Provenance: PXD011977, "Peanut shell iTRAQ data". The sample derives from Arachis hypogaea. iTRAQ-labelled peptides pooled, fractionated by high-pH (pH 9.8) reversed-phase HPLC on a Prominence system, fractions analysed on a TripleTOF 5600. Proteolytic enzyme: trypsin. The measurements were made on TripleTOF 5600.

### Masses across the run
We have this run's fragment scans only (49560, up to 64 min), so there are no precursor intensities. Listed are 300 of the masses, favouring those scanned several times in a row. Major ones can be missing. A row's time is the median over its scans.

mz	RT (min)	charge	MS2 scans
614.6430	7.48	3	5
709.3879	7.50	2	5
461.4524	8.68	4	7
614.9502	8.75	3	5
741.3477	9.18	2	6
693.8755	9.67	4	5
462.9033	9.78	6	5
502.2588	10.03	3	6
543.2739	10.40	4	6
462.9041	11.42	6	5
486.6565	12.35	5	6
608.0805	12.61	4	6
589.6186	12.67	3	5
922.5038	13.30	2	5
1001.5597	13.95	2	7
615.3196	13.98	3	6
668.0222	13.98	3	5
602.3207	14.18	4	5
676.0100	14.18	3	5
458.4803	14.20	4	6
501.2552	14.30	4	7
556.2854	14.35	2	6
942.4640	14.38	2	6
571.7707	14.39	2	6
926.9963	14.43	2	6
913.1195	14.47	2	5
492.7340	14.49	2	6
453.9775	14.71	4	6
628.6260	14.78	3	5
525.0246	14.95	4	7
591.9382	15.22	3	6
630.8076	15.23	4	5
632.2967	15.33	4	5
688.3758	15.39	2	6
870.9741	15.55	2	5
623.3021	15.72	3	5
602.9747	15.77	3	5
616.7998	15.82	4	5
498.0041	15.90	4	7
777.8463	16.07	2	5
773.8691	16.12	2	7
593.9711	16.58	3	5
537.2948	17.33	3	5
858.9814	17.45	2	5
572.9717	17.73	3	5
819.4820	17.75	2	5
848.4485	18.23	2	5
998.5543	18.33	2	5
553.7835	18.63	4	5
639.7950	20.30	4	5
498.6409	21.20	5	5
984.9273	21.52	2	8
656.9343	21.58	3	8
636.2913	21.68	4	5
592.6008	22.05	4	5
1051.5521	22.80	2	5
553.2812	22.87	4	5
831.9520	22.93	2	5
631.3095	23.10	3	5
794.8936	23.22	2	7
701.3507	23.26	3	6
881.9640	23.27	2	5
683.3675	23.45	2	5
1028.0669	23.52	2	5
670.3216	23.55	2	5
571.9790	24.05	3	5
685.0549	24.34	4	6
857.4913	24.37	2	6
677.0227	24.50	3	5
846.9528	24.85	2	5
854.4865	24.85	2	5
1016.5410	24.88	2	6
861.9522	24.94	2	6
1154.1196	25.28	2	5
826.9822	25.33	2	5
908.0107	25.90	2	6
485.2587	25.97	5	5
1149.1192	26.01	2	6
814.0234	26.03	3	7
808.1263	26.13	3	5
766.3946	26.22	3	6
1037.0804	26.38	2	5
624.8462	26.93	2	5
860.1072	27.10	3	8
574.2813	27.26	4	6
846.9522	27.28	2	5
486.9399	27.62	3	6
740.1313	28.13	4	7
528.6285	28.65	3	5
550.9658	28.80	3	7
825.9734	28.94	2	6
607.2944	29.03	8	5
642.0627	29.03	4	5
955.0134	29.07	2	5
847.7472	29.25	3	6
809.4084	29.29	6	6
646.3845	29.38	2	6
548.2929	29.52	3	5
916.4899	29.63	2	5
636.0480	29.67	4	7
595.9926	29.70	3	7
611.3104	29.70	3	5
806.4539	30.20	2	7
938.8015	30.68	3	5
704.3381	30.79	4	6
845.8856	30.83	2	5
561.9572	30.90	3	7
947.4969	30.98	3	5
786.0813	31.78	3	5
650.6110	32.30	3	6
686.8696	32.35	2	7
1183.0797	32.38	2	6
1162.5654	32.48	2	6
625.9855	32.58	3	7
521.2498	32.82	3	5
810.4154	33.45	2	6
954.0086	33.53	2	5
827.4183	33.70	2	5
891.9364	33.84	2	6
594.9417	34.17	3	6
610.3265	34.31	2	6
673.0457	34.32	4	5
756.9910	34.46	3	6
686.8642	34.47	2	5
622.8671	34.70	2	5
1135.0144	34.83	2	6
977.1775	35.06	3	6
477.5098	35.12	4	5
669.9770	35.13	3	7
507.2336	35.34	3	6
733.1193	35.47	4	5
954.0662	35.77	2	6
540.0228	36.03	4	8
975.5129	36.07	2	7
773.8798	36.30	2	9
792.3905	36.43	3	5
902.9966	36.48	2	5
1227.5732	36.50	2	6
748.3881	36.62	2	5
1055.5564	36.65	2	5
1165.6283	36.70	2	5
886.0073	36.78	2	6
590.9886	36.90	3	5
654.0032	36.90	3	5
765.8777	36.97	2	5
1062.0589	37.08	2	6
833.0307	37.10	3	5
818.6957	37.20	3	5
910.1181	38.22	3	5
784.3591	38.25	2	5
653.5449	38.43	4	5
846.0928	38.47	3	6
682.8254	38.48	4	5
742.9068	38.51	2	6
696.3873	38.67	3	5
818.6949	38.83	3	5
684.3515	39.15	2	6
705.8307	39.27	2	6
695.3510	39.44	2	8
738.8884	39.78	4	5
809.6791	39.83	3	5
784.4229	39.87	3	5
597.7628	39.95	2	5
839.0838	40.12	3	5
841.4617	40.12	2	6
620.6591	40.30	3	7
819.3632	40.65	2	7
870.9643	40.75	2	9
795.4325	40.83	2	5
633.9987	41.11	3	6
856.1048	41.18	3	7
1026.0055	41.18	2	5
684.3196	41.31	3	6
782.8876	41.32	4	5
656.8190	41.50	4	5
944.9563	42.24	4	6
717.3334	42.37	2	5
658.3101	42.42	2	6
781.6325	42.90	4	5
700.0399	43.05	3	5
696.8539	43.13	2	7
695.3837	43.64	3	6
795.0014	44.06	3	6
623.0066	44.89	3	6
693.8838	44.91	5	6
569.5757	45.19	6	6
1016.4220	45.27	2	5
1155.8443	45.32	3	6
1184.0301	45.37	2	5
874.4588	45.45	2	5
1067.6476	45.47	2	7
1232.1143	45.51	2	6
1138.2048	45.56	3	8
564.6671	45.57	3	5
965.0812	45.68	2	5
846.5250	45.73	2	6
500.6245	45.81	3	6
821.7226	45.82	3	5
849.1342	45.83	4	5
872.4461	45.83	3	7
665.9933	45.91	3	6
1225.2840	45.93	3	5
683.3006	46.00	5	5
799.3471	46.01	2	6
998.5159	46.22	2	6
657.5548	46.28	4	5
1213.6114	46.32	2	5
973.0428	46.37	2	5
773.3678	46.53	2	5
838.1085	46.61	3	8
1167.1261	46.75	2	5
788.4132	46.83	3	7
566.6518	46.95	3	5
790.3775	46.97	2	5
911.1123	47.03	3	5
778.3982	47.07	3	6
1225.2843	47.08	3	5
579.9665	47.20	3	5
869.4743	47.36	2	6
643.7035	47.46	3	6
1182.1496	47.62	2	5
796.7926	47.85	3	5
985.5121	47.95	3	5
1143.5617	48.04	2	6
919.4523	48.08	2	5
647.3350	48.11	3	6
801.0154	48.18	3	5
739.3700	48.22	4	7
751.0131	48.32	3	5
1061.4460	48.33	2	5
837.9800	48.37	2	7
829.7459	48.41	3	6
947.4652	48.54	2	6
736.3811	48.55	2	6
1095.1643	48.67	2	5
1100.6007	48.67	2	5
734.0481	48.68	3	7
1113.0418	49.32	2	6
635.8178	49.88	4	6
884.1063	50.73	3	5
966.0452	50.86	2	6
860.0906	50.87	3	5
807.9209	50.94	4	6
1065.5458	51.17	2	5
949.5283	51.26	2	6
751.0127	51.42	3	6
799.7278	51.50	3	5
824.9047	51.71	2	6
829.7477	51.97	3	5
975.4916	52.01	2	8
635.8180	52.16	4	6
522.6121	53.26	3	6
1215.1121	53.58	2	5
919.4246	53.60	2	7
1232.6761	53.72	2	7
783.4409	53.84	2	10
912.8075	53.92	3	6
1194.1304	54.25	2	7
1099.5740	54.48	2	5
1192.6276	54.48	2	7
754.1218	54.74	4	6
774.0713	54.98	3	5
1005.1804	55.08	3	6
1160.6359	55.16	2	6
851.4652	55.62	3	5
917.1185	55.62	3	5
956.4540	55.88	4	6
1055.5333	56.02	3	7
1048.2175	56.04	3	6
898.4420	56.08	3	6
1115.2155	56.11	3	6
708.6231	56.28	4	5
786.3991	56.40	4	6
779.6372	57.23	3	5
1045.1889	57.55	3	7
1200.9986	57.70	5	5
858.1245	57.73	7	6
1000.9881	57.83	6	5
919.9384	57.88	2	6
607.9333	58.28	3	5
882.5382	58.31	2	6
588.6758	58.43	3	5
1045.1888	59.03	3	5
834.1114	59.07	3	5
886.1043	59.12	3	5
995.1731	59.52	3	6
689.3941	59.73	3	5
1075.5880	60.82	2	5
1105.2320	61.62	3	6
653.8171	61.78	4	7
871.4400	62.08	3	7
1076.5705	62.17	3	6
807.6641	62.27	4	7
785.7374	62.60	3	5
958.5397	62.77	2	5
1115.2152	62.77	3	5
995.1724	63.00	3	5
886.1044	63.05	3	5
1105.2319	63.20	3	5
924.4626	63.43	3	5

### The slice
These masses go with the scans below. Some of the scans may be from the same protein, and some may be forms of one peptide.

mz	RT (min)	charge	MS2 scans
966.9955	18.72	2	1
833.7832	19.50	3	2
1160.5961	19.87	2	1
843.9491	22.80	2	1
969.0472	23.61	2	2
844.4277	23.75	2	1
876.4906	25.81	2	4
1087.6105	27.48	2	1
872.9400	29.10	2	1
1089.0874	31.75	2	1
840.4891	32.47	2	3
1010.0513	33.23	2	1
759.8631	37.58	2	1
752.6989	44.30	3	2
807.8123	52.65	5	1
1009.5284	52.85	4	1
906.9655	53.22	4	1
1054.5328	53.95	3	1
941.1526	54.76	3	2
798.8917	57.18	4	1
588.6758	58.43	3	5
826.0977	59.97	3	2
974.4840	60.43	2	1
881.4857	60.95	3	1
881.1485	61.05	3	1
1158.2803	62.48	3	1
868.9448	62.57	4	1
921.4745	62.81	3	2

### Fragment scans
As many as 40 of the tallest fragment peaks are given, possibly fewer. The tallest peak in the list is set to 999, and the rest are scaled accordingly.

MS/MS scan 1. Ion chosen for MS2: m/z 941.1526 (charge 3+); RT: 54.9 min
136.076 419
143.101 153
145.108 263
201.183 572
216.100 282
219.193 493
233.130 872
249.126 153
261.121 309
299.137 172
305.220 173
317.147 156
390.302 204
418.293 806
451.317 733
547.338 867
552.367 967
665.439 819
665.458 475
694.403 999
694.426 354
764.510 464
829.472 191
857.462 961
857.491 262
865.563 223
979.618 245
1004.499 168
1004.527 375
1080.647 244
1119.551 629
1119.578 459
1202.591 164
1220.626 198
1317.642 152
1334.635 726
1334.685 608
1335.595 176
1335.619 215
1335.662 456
Ions assigned:
451.32 → y1
552.37 → y2
665.46 → y3
764.51 → y4
865.56 → y5
979.62 → y6
1080.65 → y7
1202.59 → y17(2+)
418.29 → b1
547.34 → b2
694.40 → b3
857.46 → b4
1004.53 → b5
1119.58 → b6
1220.63 → b7
1334.64 → b8
1317.64 → b8-NH3
390.30 → a1
829.47 → a4
216.10 → internal TN
233.13 → internal PY-CO
249.13 → internal FT
261.12 → internal PY
299.14 → internal TNT-H2O
317.15 → internal TNT
136.08 → imm. Y
1335.62 → b8 iso1
Call: (+304.21)-LEFYFDTNPYFTNTVLTK(+304.21)
Chance of being right: 0.99

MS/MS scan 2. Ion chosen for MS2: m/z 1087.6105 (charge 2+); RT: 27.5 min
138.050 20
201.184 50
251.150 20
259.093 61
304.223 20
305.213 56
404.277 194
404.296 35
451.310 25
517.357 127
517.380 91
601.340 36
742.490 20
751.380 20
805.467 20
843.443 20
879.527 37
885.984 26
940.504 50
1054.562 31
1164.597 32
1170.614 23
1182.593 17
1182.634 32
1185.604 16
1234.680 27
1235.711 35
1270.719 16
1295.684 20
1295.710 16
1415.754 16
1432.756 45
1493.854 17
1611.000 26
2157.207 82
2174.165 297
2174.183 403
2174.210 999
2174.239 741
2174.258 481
Ions assigned:
601.34 → y5
843.44 → y7
940.50 → y8
1054.56 → y9
1182.63 → y10
1295.71 → y11
1432.76 → y12
885.98 → y15(2+)
404.28 → b1
517.36 → b2
742.49 → b4
879.53 → b5
1234.68 → b8
1164.60 → y10-H2O
1415.75 → y12-NH3
2174.21 → p
305.21 → whole tag
Call: (+304.21)-VLPQHLQNPIEQLQGR
Chance of being right: 0.99

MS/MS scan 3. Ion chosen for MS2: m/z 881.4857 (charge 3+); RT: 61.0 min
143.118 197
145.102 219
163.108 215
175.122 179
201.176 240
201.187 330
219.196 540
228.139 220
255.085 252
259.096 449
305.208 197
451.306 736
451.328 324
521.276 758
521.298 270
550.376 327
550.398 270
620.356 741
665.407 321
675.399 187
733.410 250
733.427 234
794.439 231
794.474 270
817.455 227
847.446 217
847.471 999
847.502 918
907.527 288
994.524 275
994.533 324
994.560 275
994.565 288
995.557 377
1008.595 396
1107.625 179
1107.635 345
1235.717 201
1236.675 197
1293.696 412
Ions assigned:
451.33 → y1
550.38 → y2
665.41 → y3
794.44 → y4
907.53 → y5
1008.60 → y6
1235.72 → y8
521.30 → b2
620.36 → b3
733.43 → b4
847.47 → b5
994.56 → b6
1107.64 → b7
1236.68 → b8
1293.70 → b9
228.14 → internal IN
305.21 → whole tag
995.56 → b6 iso1
Call: (+304.21)-TDVINFLEGLNLTLEDVK(+304.21) selected as M+1
Chance of being right: 0.98

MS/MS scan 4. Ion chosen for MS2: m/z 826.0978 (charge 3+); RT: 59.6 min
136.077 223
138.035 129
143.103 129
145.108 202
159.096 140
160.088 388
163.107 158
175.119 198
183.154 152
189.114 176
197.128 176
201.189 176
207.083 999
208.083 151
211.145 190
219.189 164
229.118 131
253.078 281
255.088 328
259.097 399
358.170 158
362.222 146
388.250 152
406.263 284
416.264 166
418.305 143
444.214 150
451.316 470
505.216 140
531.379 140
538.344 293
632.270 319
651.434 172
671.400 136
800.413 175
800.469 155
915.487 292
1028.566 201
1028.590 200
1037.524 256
Ions assigned:
175.12 → y1
416.26 → y4
671.40 → y7
800.47 → y8
915.49 → y9
1028.57 → y10
406.26 → b1
1037.52 → b8
Call: (+304.21)-TPGFSGADLANLLN(+0.98)EAAILAGR
Chance of being right: 0.90

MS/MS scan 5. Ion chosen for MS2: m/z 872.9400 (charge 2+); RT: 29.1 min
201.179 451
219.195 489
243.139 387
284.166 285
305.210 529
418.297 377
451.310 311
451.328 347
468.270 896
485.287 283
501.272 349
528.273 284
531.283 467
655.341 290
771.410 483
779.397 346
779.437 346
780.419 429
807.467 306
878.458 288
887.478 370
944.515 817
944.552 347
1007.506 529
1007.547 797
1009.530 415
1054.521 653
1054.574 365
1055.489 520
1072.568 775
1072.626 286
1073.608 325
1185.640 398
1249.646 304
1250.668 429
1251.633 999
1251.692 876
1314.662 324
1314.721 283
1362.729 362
Ions assigned:
531.28 → y4
887.48 → y8
944.52 → y9
1072.57 → y10
1185.64 → y11
1314.72 → y12
1054.57 → y10-H2O
528.27 → y10-NH3(2+)
284.17 → b3-H2O
655.34 → b6-H2O
Call: TSLEELQGGSLVNLER
Chance of being right: 0.90

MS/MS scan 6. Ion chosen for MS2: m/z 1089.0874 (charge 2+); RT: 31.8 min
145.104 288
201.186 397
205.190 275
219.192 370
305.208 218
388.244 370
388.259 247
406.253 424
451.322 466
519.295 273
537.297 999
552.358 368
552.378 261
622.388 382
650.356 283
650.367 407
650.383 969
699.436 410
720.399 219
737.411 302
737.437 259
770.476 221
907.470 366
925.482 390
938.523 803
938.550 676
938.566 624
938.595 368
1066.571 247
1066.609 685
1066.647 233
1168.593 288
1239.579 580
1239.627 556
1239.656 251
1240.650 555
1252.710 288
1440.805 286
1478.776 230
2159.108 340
Ions assigned:
451.32 → y1
552.36 → y2
699.44 → y3
770.48 → y4
938.57 → y6
1066.61 → y8
1252.71 → y9
1440.81 → y11
406.25 → b1
537.30 → b2
650.38 → b3
737.41 → b4
925.48 → b6
1168.59 → b8
1239.63 → b9
1478.78 → b12
519.30 → b2-H2O
907.47 → b6-H2O
622.39 → a3
305.21 → whole tag
1240.65 → b9 iso1
Call: (+304.21)-TMISTSWGAPAAFTK(+304.21)
Chance of being right: 0.99

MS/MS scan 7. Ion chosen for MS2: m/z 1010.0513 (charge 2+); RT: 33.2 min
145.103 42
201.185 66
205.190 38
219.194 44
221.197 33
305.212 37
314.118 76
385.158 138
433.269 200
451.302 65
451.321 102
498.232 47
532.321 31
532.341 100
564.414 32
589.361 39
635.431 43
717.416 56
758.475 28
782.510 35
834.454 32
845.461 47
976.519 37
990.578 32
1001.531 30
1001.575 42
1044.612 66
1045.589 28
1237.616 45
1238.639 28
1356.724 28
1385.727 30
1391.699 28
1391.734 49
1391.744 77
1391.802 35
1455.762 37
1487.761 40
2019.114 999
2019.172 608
Ions assigned:
451.32 → y1
564.41 → y2
635.43 → y3
782.51 → y4
1487.76 → y10
433.27 → b1
532.34 → b2
589.36 → b3
717.42 → b4
845.46 → b5
976.52 → b6
1237.62 → b8
1455.76 → b10
1001.58 → p-NH3(2+)
2019.11 → p
305.21 → whole tag
1238.64 → b8 iso1
Call: (+304.21)-QVGQQMFNFAIK(+304.21)
Chance of being right: 0.99

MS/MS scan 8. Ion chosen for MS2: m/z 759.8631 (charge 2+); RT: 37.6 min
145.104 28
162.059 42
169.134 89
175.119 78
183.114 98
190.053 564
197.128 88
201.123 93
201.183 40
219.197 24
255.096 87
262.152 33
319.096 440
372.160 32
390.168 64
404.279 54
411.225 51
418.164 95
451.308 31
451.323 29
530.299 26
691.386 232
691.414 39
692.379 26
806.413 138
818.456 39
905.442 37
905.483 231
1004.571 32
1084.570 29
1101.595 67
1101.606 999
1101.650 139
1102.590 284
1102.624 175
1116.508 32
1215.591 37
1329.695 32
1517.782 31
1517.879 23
Ions assigned:
175.12 → y1
691.39 → y5
806.41 → y6
905.48 → y7
1101.61 → y9
1329.70 → y11
190.05 → b1
319.10 → b2
418.16 → b3
1084.57 → y9-NH3
255.10 → b2-CH4SO
162.06 → a1
390.17 → a3
169.13 → internal VP-CO
197.13 → internal VP
411.23 → internal PVVD
692.38 → y5 iso1
1102.62 → y9 iso1
Call: (+42.01)-M(+15.99)EVPVVDFQQLR
Chance of being right: 0.99

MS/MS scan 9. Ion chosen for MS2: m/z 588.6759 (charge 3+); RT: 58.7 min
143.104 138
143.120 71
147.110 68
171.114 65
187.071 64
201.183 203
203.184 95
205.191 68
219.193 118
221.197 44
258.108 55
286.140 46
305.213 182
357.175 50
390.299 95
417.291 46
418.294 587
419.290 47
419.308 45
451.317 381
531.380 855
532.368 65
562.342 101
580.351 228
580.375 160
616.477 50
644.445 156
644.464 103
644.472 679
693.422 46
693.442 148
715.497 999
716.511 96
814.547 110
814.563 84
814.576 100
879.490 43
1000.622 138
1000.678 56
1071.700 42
Ions assigned:
451.32 → y1
580.35 → y2
693.44 → y3
879.49 → y5
418.29 → b1
562.34 → y2-H2O
390.30 → a1
286.14 → internal AVD
357.18 → internal AVDA
305.21 → whole tag
Call: (+304.21)-IAEPAVDALQ(+0.98)K(+304.21)
Chance of being right: 0.45
Runners-up: (+304.21)-IAEPAVDAIQ(+0.98)K(+304.21) 0.45

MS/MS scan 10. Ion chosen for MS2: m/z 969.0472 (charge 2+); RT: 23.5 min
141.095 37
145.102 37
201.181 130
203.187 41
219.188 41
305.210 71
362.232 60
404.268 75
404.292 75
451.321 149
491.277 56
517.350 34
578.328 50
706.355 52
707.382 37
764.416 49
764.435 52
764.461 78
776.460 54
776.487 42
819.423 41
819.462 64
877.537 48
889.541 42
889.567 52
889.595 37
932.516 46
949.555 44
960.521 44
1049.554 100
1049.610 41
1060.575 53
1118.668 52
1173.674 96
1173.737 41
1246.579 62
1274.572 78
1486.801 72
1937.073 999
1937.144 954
Ions assigned:
451.32 → y1
764.44 → y4
877.54 → y5
1118.67 → y7
362.23 → b1
491.28 → b2
578.33 → b3
706.36 → b5
819.46 → b6
932.52 → b7
1060.58 → b8
1173.67 → b9
1486.80 → b12
960.52 → p-NH3(2+)
305.21 → whole tag
Call: (+304.21)-GESAGLLQLPTDK(+304.21)
Chance of being right: 0.99

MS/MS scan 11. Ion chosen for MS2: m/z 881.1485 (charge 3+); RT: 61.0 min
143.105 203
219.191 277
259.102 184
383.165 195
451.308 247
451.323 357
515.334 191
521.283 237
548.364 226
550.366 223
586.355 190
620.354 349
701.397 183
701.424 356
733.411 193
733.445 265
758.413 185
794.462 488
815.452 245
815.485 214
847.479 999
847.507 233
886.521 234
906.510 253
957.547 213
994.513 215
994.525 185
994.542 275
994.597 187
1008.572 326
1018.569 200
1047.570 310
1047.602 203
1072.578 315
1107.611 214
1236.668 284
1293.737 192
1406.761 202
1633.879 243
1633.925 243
Ions assigned:
451.32 → y1
550.37 → y2
794.46 → y4
1008.57 → y6
521.28 → b2
620.35 → b3
733.45 → b4
847.48 → b5
994.54 → b6
1107.61 → b7
1236.67 → b8
1293.74 → b9
1406.76 → b10
1633.93 → b12
815.49 → y12-H2O(2+)
Call: (+304.21)-TDVINFLEGLNLTLEDVK(+304.21)
Chance of being right: 0.99

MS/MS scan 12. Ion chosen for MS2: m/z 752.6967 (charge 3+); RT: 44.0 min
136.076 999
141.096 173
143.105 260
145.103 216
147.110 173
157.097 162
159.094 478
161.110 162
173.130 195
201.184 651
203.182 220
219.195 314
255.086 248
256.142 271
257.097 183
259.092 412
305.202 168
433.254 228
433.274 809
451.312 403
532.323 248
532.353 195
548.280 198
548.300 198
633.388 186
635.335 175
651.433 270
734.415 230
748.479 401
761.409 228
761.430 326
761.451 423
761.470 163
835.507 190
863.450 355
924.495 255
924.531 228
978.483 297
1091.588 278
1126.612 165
Ions assigned:
734.42 → y6
978.48 → y8
1091.59 → y9
548.30 → b3
635.34 → b4
863.45 → b6
Call: (+304.21)-GGESIDTNSLDELREGLF
Chance of being right: 0.90

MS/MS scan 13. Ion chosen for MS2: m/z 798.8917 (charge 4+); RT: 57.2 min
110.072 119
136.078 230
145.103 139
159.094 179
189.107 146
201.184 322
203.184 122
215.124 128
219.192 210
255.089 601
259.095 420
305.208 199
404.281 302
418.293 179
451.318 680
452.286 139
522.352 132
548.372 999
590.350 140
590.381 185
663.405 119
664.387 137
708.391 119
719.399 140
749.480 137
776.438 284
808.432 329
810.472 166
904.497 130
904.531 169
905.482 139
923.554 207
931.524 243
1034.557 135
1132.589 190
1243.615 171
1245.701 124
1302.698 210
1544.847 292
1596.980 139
Ions assigned:
451.32 → y1
548.37 → y2
663.41 → y3
810.47 → y4
404.28 → b1
776.44 → b3
904.50 → b4
159.09 → imm. W
305.21 → whole tag
Call: (+304.21)-VWWQFFGDNVGETVEIGNFDPK(+304.21)
Chance of being right: 0.90

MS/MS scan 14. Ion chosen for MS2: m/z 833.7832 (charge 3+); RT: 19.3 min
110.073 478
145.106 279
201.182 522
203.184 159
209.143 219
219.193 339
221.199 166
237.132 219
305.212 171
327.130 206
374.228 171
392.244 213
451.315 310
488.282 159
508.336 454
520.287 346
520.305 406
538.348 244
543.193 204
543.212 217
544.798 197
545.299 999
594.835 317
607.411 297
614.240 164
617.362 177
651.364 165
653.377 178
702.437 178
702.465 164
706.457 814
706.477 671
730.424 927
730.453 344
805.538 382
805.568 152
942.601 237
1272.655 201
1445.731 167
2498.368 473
Ions assigned:
451.32 → y1
508.34 → y2
607.41 → y3
706.48 → y4
805.54 → y5
942.60 → y6
392.24 → b1
520.31 → b2
617.36 → b3
730.45 → b4
1272.66 → b9
702.44 → a4
327.13 → internal PDN
543.21 → internal PDNTD
614.24 → internal PDNTDA
110.07 → imm. H
305.21 → whole tag
Call: (+304.21)-SQPIPDNTDATIHVVVGK(+304.21)
Chance of being right: 0.99

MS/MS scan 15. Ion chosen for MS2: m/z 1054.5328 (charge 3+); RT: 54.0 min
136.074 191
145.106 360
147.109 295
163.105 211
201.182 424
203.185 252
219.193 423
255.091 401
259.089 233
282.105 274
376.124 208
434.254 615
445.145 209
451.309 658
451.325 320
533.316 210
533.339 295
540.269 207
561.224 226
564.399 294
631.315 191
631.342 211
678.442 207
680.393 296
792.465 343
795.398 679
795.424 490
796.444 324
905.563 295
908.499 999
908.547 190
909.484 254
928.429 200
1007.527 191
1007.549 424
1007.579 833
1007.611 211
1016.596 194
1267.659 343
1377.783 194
Ions assigned:
451.33 → y1
564.40 → y2
678.44 → y3
792.47 → y4
905.56 → y5
1377.78 → y9
434.25 → b1
533.32 → b2
680.39 → b3
795.42 → b4
908.50 → b5
1007.58 → b6
1267.66 → b8
1016.60 → y6-NH3
Call: (+304.21)-EVFDLVMEDSVSETNEQLNNLK(+304.21)
Chance of being right: 0.99

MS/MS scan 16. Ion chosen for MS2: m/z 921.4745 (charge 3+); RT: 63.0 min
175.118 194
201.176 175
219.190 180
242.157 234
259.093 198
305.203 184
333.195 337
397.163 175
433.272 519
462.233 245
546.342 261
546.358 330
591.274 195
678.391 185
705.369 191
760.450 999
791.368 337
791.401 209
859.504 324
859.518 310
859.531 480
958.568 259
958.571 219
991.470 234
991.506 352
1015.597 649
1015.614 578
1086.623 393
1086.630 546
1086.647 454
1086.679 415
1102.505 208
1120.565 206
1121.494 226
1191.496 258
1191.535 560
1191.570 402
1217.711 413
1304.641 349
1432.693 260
Ions assigned:
175.12 → y1
333.20 → y3
462.23 → y4
591.27 → y5
791.40 → y7
991.47 → y9
1191.54 → y11
1304.64 → y12
1432.69 → y13
433.27 → b1
546.36 → b2
760.45 → b4
859.52 → b5
958.57 → b6
1015.61 → b7
1086.65 → b8
1217.71 → b9
1102.51 → y10-H2O
259.09 → internal EE
Call: (+304.21)-QLVDVVGAMLQIAEAESLEEGTR
Chance of being right: 0.99

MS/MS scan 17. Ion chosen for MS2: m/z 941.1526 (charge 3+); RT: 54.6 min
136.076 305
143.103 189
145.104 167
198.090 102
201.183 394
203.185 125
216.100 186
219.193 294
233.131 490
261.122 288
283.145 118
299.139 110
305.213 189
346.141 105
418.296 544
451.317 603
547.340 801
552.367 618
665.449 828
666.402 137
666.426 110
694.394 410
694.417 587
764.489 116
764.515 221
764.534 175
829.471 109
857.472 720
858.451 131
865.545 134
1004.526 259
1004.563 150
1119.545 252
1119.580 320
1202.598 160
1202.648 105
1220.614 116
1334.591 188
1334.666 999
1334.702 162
The same precursor as scan 1 and at about the same time. The peaks in common include scan 1's b5, b6, b7, y1, y2, y3, y4 and y17(2+).
Ions assigned:
451.32 → y1
552.37 → y2
665.45 → y3
764.52 → y4
1202.60 → y17(2+)
418.30 → b1
547.34 → b2
694.42 → b3
857.47 → b4
1004.53 → b5
1119.58 → b6
1220.61 → b7
1334.67 → b8
666.40 → a3
829.47 → a4
198.09 → internal TN-H2O
216.10 → internal TN
233.13 → internal PY-CO
261.12 → internal PY
136.08 → imm. Y
305.21 → whole tag
Call: (+304.21)-LEFYFDTNPYFTNTVLTK(+304.21)
Chance of being right: 0.99

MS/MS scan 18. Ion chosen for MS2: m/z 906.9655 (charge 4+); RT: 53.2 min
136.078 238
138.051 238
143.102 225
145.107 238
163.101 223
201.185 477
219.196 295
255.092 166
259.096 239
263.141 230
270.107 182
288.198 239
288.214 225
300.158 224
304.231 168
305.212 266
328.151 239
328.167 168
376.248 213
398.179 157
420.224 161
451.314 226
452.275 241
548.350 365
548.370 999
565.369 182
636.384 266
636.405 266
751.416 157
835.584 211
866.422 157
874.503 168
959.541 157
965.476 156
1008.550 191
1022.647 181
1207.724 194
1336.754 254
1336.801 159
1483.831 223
Against scan 13, this peptide measures about 432.30 Da heavier. The peaks in common include that scan's y1 and y2. Shifted by that mass: that scan's b4 to 1336.80 (b5 here).
Ions assigned:
451.31 → y1
548.37 → y2
1022.65 → b3
1336.80 → b5
1483.83 → b6
1008.55 → b11(2+)
300.16 → internal EIG
305.21 → whole tag
Call: (+304.21)-K(+304.21)VWWQFFGDNVGETVEIGNFDPK(+304.21)
Chance of being right: 0.90

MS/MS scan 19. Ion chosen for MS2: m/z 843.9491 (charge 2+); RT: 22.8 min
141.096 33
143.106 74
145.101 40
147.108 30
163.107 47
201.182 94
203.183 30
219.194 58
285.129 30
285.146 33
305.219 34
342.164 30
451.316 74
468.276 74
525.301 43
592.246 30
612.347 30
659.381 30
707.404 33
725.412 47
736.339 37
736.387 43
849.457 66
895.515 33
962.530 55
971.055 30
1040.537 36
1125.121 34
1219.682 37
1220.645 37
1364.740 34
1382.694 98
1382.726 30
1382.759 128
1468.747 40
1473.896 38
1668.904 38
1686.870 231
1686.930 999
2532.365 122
Ions assigned:
736.34 → y8
849.46 → y9
962.53 → y10
1219.68 → y13
468.28 → b1
525.30 → b2
612.35 → b3
725.41 → b4
707.40 → b4-H2O
1686.93 → p
305.22 → whole tag
Call: (+304.21)-YGSLIIATGSSASR
Chance of being right: 0.90

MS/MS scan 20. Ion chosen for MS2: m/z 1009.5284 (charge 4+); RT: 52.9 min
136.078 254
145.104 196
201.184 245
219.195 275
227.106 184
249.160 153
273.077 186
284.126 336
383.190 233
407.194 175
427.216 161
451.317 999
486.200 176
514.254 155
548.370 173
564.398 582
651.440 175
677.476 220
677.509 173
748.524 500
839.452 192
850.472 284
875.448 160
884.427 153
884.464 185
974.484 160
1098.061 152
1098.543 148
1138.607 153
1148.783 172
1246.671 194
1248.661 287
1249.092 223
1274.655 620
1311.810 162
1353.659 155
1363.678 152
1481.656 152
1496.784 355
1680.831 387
Ions assigned:
451.32 → y1
564.40 → y2
677.48 → y3
748.52 → y4
1311.81 → y9
839.45 → b6
1274.66 → b11
1680.83 → b15
884.43 → b16(2+)
1249.09 → b23(2+)
1353.66 → b12-H2O
875.45 → b16-H2O(2+)
974.48 → b18-H2O(2+)
1246.67 → a11
407.19 → internal PPPD
427.22 → internal PTLD
514.25 → internal PTLDS
136.08 → imm. Y
Call: (+304.21)-MFAGAGGALGHPPPDSPTLDSSEQVYISSLALLK(+304.21)
Chance of being right: 0.90

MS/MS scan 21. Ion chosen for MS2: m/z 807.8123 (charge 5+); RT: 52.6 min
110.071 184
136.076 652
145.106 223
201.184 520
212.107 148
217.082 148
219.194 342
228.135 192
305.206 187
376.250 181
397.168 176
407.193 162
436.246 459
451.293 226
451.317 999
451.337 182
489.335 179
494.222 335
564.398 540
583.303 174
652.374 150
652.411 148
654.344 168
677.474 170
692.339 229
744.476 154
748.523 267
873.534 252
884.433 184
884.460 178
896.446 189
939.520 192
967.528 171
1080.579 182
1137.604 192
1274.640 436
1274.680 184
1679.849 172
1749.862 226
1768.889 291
The same neutral mass as scan 20, at another charge and at about the same time. Recurring here: scan 20's b11, b16(2+), y1, y2, y3 and y4.
Ions assigned:
451.32 → y1
564.40 → y2
677.47 → y3
748.52 → y4
436.25 → b1
583.30 → b2
654.34 → b3
896.45 → b7
967.53 → b8
1080.58 → b9
1137.60 → b10
1274.68 → b11
884.43 → b16(2+)
1679.85 → b31(2+)
1749.86 → b16-H2O
217.08 → internal SE
228.14 → internal QV
397.17 → internal PPDS
407.19 → internal PPPD
494.22 → internal PPPDS
110.07 → imm. H
136.08 → imm. Y
305.21 → whole tag
Call: (+304.21)-MFAGAGGALGHPPPDSPTLDSSEQVYISSLALLK(+304.21)
Chance of being right: 0.90

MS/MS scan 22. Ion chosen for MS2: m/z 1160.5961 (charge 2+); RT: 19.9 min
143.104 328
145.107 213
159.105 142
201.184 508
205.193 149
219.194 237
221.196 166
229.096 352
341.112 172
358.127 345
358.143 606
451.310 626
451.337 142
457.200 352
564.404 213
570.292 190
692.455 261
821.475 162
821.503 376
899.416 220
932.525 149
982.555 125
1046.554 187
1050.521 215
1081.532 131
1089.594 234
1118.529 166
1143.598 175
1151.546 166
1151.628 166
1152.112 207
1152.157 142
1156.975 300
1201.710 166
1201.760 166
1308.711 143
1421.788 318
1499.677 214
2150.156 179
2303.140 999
Ions assigned:
451.31 → y1
564.40 → y2
692.46 → y4
821.50 → y5
1308.71 → y9
1421.79 → y10
932.53 → y14(2+)
1046.55 → y16(2+)
229.10 → b2
358.14 → b3
457.20 → b4
570.29 → b5
899.42 → b8
1499.68 → b13
341.11 → b3-NH3
1081.53 → b10-H2O
1151.63 → p-H2O(2+)
1152.11 → p-NH3(2+)
Call: NNEVLAEEISERDEGALK(+304.21)
Chance of being right: 0.99

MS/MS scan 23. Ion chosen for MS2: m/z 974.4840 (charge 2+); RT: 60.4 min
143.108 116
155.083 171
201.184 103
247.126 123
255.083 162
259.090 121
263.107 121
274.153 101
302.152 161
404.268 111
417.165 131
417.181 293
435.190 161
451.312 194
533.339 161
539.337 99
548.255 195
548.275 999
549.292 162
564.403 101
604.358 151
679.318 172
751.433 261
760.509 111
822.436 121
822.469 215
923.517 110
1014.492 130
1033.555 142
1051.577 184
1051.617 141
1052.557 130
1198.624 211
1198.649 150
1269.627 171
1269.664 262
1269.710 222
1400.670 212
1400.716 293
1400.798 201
Ions assigned:
247.13 → y2
548.28 → y5
679.32 → y6
533.34 → b2
604.36 → b3
751.43 → b4
822.47 → b5
923.52 → b6
1051.58 → b7
1198.65 → b8
1269.66 → b9
1400.72 → b10
1033.56 → b7-H2O
155.08 → internal PG
263.11 → internal FD
302.15 → internal PGF
417.18 → internal PGFD
Call: (+304.21)-VEAFATQFAMPGFDI
Chance of being right: 0.99

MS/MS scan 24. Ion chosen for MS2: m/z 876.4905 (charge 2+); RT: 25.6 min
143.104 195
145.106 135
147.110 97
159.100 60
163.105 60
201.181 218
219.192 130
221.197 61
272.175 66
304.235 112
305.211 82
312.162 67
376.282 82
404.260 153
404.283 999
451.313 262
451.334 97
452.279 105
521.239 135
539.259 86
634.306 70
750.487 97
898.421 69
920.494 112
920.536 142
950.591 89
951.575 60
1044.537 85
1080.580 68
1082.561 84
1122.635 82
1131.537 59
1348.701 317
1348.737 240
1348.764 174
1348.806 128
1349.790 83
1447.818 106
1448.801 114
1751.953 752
Ions assigned:
451.31 → y1
750.49 → y3
950.59 → y5
1122.64 → y7
1348.74 → y9
404.28 → b1
376.28 → a1
305.21 → whole tag
Call: (+304.21)-VPEGDSLWIK(+304.21)
Chance of being right: 0.99

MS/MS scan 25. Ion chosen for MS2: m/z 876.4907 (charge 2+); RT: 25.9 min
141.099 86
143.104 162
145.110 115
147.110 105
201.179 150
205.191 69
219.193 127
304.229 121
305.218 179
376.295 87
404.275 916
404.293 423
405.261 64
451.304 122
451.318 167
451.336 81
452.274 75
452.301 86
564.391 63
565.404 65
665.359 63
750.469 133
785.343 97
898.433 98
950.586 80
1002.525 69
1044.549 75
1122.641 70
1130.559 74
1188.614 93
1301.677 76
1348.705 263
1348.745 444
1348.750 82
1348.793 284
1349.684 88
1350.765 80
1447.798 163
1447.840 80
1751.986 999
The same precursor as scan 24 and at about the same time. Shared peaks include that scan's b1, y1, y5, y7 and y9.
Ions assigned:
451.32 → y1
564.39 → y2
750.47 → y3
950.59 → y5
1122.64 → y7
1348.75 → y9
404.28 → b1
1002.53 → b7
1188.61 → b8
1301.68 → b9
376.30 → a1
1751.99 → p
Call: (+304.21)-VPEGDSLWIK(+304.21)
Chance of being right: 0.99

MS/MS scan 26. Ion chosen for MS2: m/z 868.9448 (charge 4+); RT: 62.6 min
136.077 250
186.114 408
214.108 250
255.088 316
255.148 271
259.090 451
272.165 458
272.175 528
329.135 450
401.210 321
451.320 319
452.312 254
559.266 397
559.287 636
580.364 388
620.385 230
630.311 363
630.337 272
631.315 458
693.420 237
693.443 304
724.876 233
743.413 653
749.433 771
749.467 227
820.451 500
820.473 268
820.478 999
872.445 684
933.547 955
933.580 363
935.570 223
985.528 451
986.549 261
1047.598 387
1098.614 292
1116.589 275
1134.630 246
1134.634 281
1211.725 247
Ions assigned:
272.18 → y2
401.21 → y3
559.29 → y5
630.31 → y6
743.41 → y7
872.45 → y8
985.53 → y9
1098.61 → y10
1211.73 → y11
620.39 → b3
749.43 → b4
820.47 → b5
933.55 → b6
1047.60 → b7
1134.63 → b8
255.15 → y2-NH3
1116.59 → b8-H2O
Call: (+304.21)-TLTEALNSGQEATAQEALELLIELAGTEPR
Chance of being right: 0.99

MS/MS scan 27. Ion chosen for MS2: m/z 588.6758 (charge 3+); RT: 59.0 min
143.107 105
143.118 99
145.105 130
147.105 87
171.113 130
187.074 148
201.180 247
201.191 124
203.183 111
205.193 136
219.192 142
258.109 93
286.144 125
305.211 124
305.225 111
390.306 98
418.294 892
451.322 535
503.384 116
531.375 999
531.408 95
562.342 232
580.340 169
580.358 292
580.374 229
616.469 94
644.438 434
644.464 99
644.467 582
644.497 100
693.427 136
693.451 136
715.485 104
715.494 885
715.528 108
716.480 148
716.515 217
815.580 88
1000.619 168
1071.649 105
Ions assigned:
451.32 → y1
580.36 → y2
693.45 → y3
418.29 → b1
562.34 → y2-H2O
390.31 → a1
286.14 → internal AVD
305.21 → whole tag
Call: (+304.21)-IAEPAVDALQ(+0.98)K(+304.21)
Chance of being right: 0.40
Runners-up: (+304.21)-IAEPAVDAIQ(+0.98)K(+304.21) 0.40; (+304.21)-IINPAFHSEK(+304.21) 0.10

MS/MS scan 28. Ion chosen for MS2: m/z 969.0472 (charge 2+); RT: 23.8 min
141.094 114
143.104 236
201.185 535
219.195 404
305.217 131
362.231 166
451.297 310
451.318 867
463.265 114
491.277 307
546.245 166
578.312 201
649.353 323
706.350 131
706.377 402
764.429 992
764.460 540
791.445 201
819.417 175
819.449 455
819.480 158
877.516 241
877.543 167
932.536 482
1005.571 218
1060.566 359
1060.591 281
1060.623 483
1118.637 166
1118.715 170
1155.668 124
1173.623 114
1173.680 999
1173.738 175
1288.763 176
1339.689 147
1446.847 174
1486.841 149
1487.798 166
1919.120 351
The same precursor as scan 10 and at about the same time. The peaks in common include that scan's b1, b2, b6, b7, b8, b9, y1 and y5.
Ions assigned:
451.32 → y1
764.46 → y4
877.54 → y5
1005.57 → y6
1118.64 → y7
1288.76 → y9
1446.85 → y11
362.23 → b1
491.28 → b2
578.31 → b3
649.35 → b4
706.38 → b5
819.45 → b6
932.54 → b7
1060.59 → b8
1173.68 → b9
1486.84 → b12
1155.67 → b9-H2O
463.27 → a2
305.22 → whole tag
Call: (+304.21)-GESAGLLQLPTDK(+304.21)
Chance of being right: 0.99

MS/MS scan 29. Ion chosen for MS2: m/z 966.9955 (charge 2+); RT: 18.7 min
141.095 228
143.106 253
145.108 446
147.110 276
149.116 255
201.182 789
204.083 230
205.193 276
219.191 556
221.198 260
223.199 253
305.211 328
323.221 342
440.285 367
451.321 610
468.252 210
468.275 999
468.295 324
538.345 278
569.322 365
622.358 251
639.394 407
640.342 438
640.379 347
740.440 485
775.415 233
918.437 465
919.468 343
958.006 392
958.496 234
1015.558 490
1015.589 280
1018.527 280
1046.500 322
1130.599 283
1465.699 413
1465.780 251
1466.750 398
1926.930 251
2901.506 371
Ions assigned:
451.32 → y1
538.35 → y2
639.39 → y3
740.44 → y4
1015.56 → y7
1130.60 → y8
1465.78 → y11
468.28 → b1
569.32 → b2
918.44 → b5
1046.50 → b7
622.36 → b3-H2O
440.29 → a1
958.01 → p-H2O(2+)
958.50 → p-NH3(2+)
305.21 → whole tag
Call: (+304.21)-YTAYDGAFTTSK(+304.21)
Chance of being right: 0.99

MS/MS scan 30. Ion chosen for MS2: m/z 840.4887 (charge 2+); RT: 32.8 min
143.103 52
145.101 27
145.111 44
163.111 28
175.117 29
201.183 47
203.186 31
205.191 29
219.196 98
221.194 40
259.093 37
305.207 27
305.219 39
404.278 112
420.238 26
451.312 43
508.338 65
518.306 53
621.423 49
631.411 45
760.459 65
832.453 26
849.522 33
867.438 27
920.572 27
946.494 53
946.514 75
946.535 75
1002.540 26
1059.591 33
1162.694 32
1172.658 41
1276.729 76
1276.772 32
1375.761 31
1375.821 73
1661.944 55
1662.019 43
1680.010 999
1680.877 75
Ions assigned:
451.31 → y1
508.34 → y2
621.42 → y3
849.52 → y5
920.57 → y6
1162.69 → y8
1276.73 → y9
404.28 → b1
518.31 → b2
631.41 → b3
760.46 → b4
946.51 → b6
1059.59 → b7
1172.66 → b8
1680.01 → p
305.21 → whole tag
Call: (+304.21)-VNLEADILGK(+304.21)
Chance of being right: 0.99

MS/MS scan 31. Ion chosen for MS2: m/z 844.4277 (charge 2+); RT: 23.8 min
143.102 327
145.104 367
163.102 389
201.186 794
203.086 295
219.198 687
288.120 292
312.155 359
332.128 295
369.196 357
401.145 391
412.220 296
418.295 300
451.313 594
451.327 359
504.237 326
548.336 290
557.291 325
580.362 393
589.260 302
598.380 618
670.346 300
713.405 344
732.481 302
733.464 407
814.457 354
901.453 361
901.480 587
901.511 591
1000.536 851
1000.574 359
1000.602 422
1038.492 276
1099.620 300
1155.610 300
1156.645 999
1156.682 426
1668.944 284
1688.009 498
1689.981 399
Ions assigned:
451.31 → y1
598.38 → y2
713.41 → y3
814.46 → y4
901.48 → y5
1000.57 → y6
1099.62 → y7
1156.65 → y8
203.09 → b2
332.13 → b3
589.26 → b6
401.15 → b4-H2O
288.12 → internal AES
Call: MAESLGVVSTDFK(+304.21)
Chance of being right: 0.99

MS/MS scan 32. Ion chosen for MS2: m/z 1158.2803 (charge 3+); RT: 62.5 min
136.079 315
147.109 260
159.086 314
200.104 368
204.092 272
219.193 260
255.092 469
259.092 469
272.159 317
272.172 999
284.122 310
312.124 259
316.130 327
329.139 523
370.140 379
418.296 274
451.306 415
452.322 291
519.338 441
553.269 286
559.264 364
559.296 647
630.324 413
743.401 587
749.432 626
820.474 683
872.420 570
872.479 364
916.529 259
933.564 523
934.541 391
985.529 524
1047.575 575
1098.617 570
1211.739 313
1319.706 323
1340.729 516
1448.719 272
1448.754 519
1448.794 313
The same neutral mass as scan 26, at another charge and at about the same time. The peaks in common include that scan's b7, y2, y5, y6, y7, y9, y10 and y11.
Ions assigned:
272.17 → y2
559.30 → y5
630.32 → y6
743.40 → y7
872.42 → y8
985.53 → y9
1098.62 → y10
1211.74 → y11
1340.73 → y12
519.34 → b2
749.43 → b4
820.47 → b5
933.56 → b6
1047.58 → b7
1319.71 → b10
1448.75 → b11
200.10 → internal AQ
329.14 → internal QEA
Call: (+304.21)-TLTEALNSGQEATAQEALELLIELAGTEPR
Chance of being right: 0.98

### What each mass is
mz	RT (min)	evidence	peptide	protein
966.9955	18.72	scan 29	(+304.21)-YTAYDGAFTTSK(+304.21)	protein disulfide-isomerase (A0A444Y916)
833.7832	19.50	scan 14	(+304.21)-SQPIPDNTDATIHVVVGK(+304.21)	protein disulfide-isomerase (A0A444Y916)
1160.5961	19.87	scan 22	NNEVLAEEISERDEGALK(+304.21)	Nucleosome assembly protein (A0A445EPA3)
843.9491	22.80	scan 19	(+304.21)-YGSLIIATGSSASR	monodehydroascorbate reductase (NADH) (A0A445DTX5)
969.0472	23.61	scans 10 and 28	(+304.21)-GESAGLLQLPTDK(+304.21)	L-ascorbate peroxidase (A0A445A8F3)
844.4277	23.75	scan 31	MAESLGVVSTDFK(+304.21)	2-oxoglutarate-dependent dioxygenase DAO (A0A445ECP4)
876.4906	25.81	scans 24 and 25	(+304.21)-VPEGDSLWIK(+304.21)	Riboflavin synthase (A0A445E0T7)
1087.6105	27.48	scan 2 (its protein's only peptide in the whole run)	(+304.21)-VLPQHLQNPIEQLQGR	SAM domain-containing protein (A0A444X4N2) (rests on one peptide)
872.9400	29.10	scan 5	TSLEELQGGSLVNLER	Riboflavin synthase (A0A445E0T7)
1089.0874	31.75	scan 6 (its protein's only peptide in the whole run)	(+304.21)-TMISTSWGAPAAFTK(+304.21)	Methanethiol oxidase (A0A444ZBQ0) (rests on one peptide)
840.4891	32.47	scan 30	(+304.21)-VNLEADILGK(+304.21)	Riboflavin synthase (A0A445E0T7)
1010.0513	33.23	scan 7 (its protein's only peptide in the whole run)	(+304.21)-QVGQQMFNFAIK(+304.21)	Transmembrane protein (A0A445DLS6) (rests on one peptide)
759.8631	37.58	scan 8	(+42.01)-M(+15.99)EVPVVDFQQLR	2-oxoglutarate-dependent dioxygenase DAO (A0A445ECP4)
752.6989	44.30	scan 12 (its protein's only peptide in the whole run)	(+304.21)-GGESIDTNSLDELREGLF	Single-stranded DNA-binding protein (A0A445ED05) (rests on one peptide)
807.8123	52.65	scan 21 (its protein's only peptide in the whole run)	(+304.21)-MFAGAGGALGHPPPDSPTLDSSEQVYISSLALLK(+304.21)	MPN domain-containing protein (A0A445BC64) (rests on one peptide)
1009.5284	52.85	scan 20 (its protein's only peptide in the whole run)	(+304.21)-MFAGAGGALGHPPPDSPTLDSSEQVYISSLALLK(+304.21)	MPN domain-containing protein (A0A445BC64) (rests on one peptide)
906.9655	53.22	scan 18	(+304.21)-K(+304.21)VWWQFFGDNVGETVEIGNFDPK(+304.21)	monodehydroascorbate reductase (NADH) (A0A445DTX5)
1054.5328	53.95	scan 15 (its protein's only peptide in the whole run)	(+304.21)-EVFDLVMEDSVSETNEQLNNLK(+304.21)	Trafficking protein particle complex subunit 11 domain-containing protein (A0A445EU04) (rests on one peptide)
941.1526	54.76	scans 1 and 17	(+304.21)-LEFYFDTNPYFTNTVLTK(+304.21)	Nucleosome assembly protein (A0A445EPA3)
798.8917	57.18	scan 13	(+304.21)-VWWQFFGDNVGETVEIGNFDPK(+304.21)	monodehydroascorbate reductase (NADH) (A0A445DTX5)
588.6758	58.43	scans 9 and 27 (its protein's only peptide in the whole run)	(+304.21)-IAEPAVDALQ(+0.98)K(+304.21) (I or L uncertain)	SEC7 domain-containing protein (A0A445E9C1) (rests on one peptide)
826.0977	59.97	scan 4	(+304.21)-TPGFSGADLANLLN(+0.98)EAAILAGR	a variant or close relative of AAA+ ATPase domain-containing protein (A0A444ZH09)
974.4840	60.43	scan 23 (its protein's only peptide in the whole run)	(+304.21)-VEAFATQFAMPGFDI	Serine hydroxymethyltransferase (A0A444WZH2) (rests on one peptide)
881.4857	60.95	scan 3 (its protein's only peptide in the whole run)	(+304.21)-TDVINFLEGLNLTLEDVK(+304.21) selected as M+1	Uncharacterized protein (A0A444X9S3) (rests on one peptide)
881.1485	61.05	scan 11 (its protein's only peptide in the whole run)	(+304.21)-TDVINFLEGLNLTLEDVK(+304.21)	Uncharacterized protein (A0A444X9S3) (rests on one peptide)
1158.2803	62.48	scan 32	(+304.21)-TLTEALNSGQEATAQEALELLIELAGTEPR	Mitogen-activated protein kinase (A0A444ZRX3)
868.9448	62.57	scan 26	(+304.21)-TLTEALNSGQEATAQEALELLIELAGTEPR	Mitogen-activated protein kinase (A0A444ZRX3)
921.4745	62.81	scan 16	(+304.21)-QLVDVVGAMLQIAEAESLEEGTR	Mitogen-activated protein kinase (A0A444ZRX3)

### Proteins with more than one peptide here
- Scans 1, 17 and 22: 2 peptides of Nucleosome assembly protein (Ahy_A01g001634, A0A445EPA3). These scans cover residues 133-150 and 168-185 of its 357 residues.
- Scans 5, 24, 25 and 30: 3 peptides of Riboflavin synthase (Ahy_A03g015634, A0A445E0T7). These scans cover residues 155-170, 197-206 and 265-274 of its 289 residues.
- Scans 8 and 31: 2 peptides of 2-oxoglutarate-dependent dioxygenase DAO (Ahy_A02g007594, A0A445ECP4). These scans cover residues 18-29 and 150-162 of its 315 residues.
- Scans 13, 18 and 19: 3 peptides of monodehydroascorbate reductase (NADH) (Ahy_A03g012685, A0A445DTX5). These scans cover residues 172-185 and 410-432 of its 497 residues.
- Scans 14 and 29: 2 peptides of protein disulfide-isomerase (Ahy_A07g037335, A0A444Y916). These scans cover residues 273-284 and 414-431 of its 541 residues.
- Scans 16, 26 and 32: 2 peptides of Mitogen-activated protein kinase (Ahy_B03g061716, A0A444ZRX3). These scans cover residues 236-265 and 270-292 of its 1407 residues.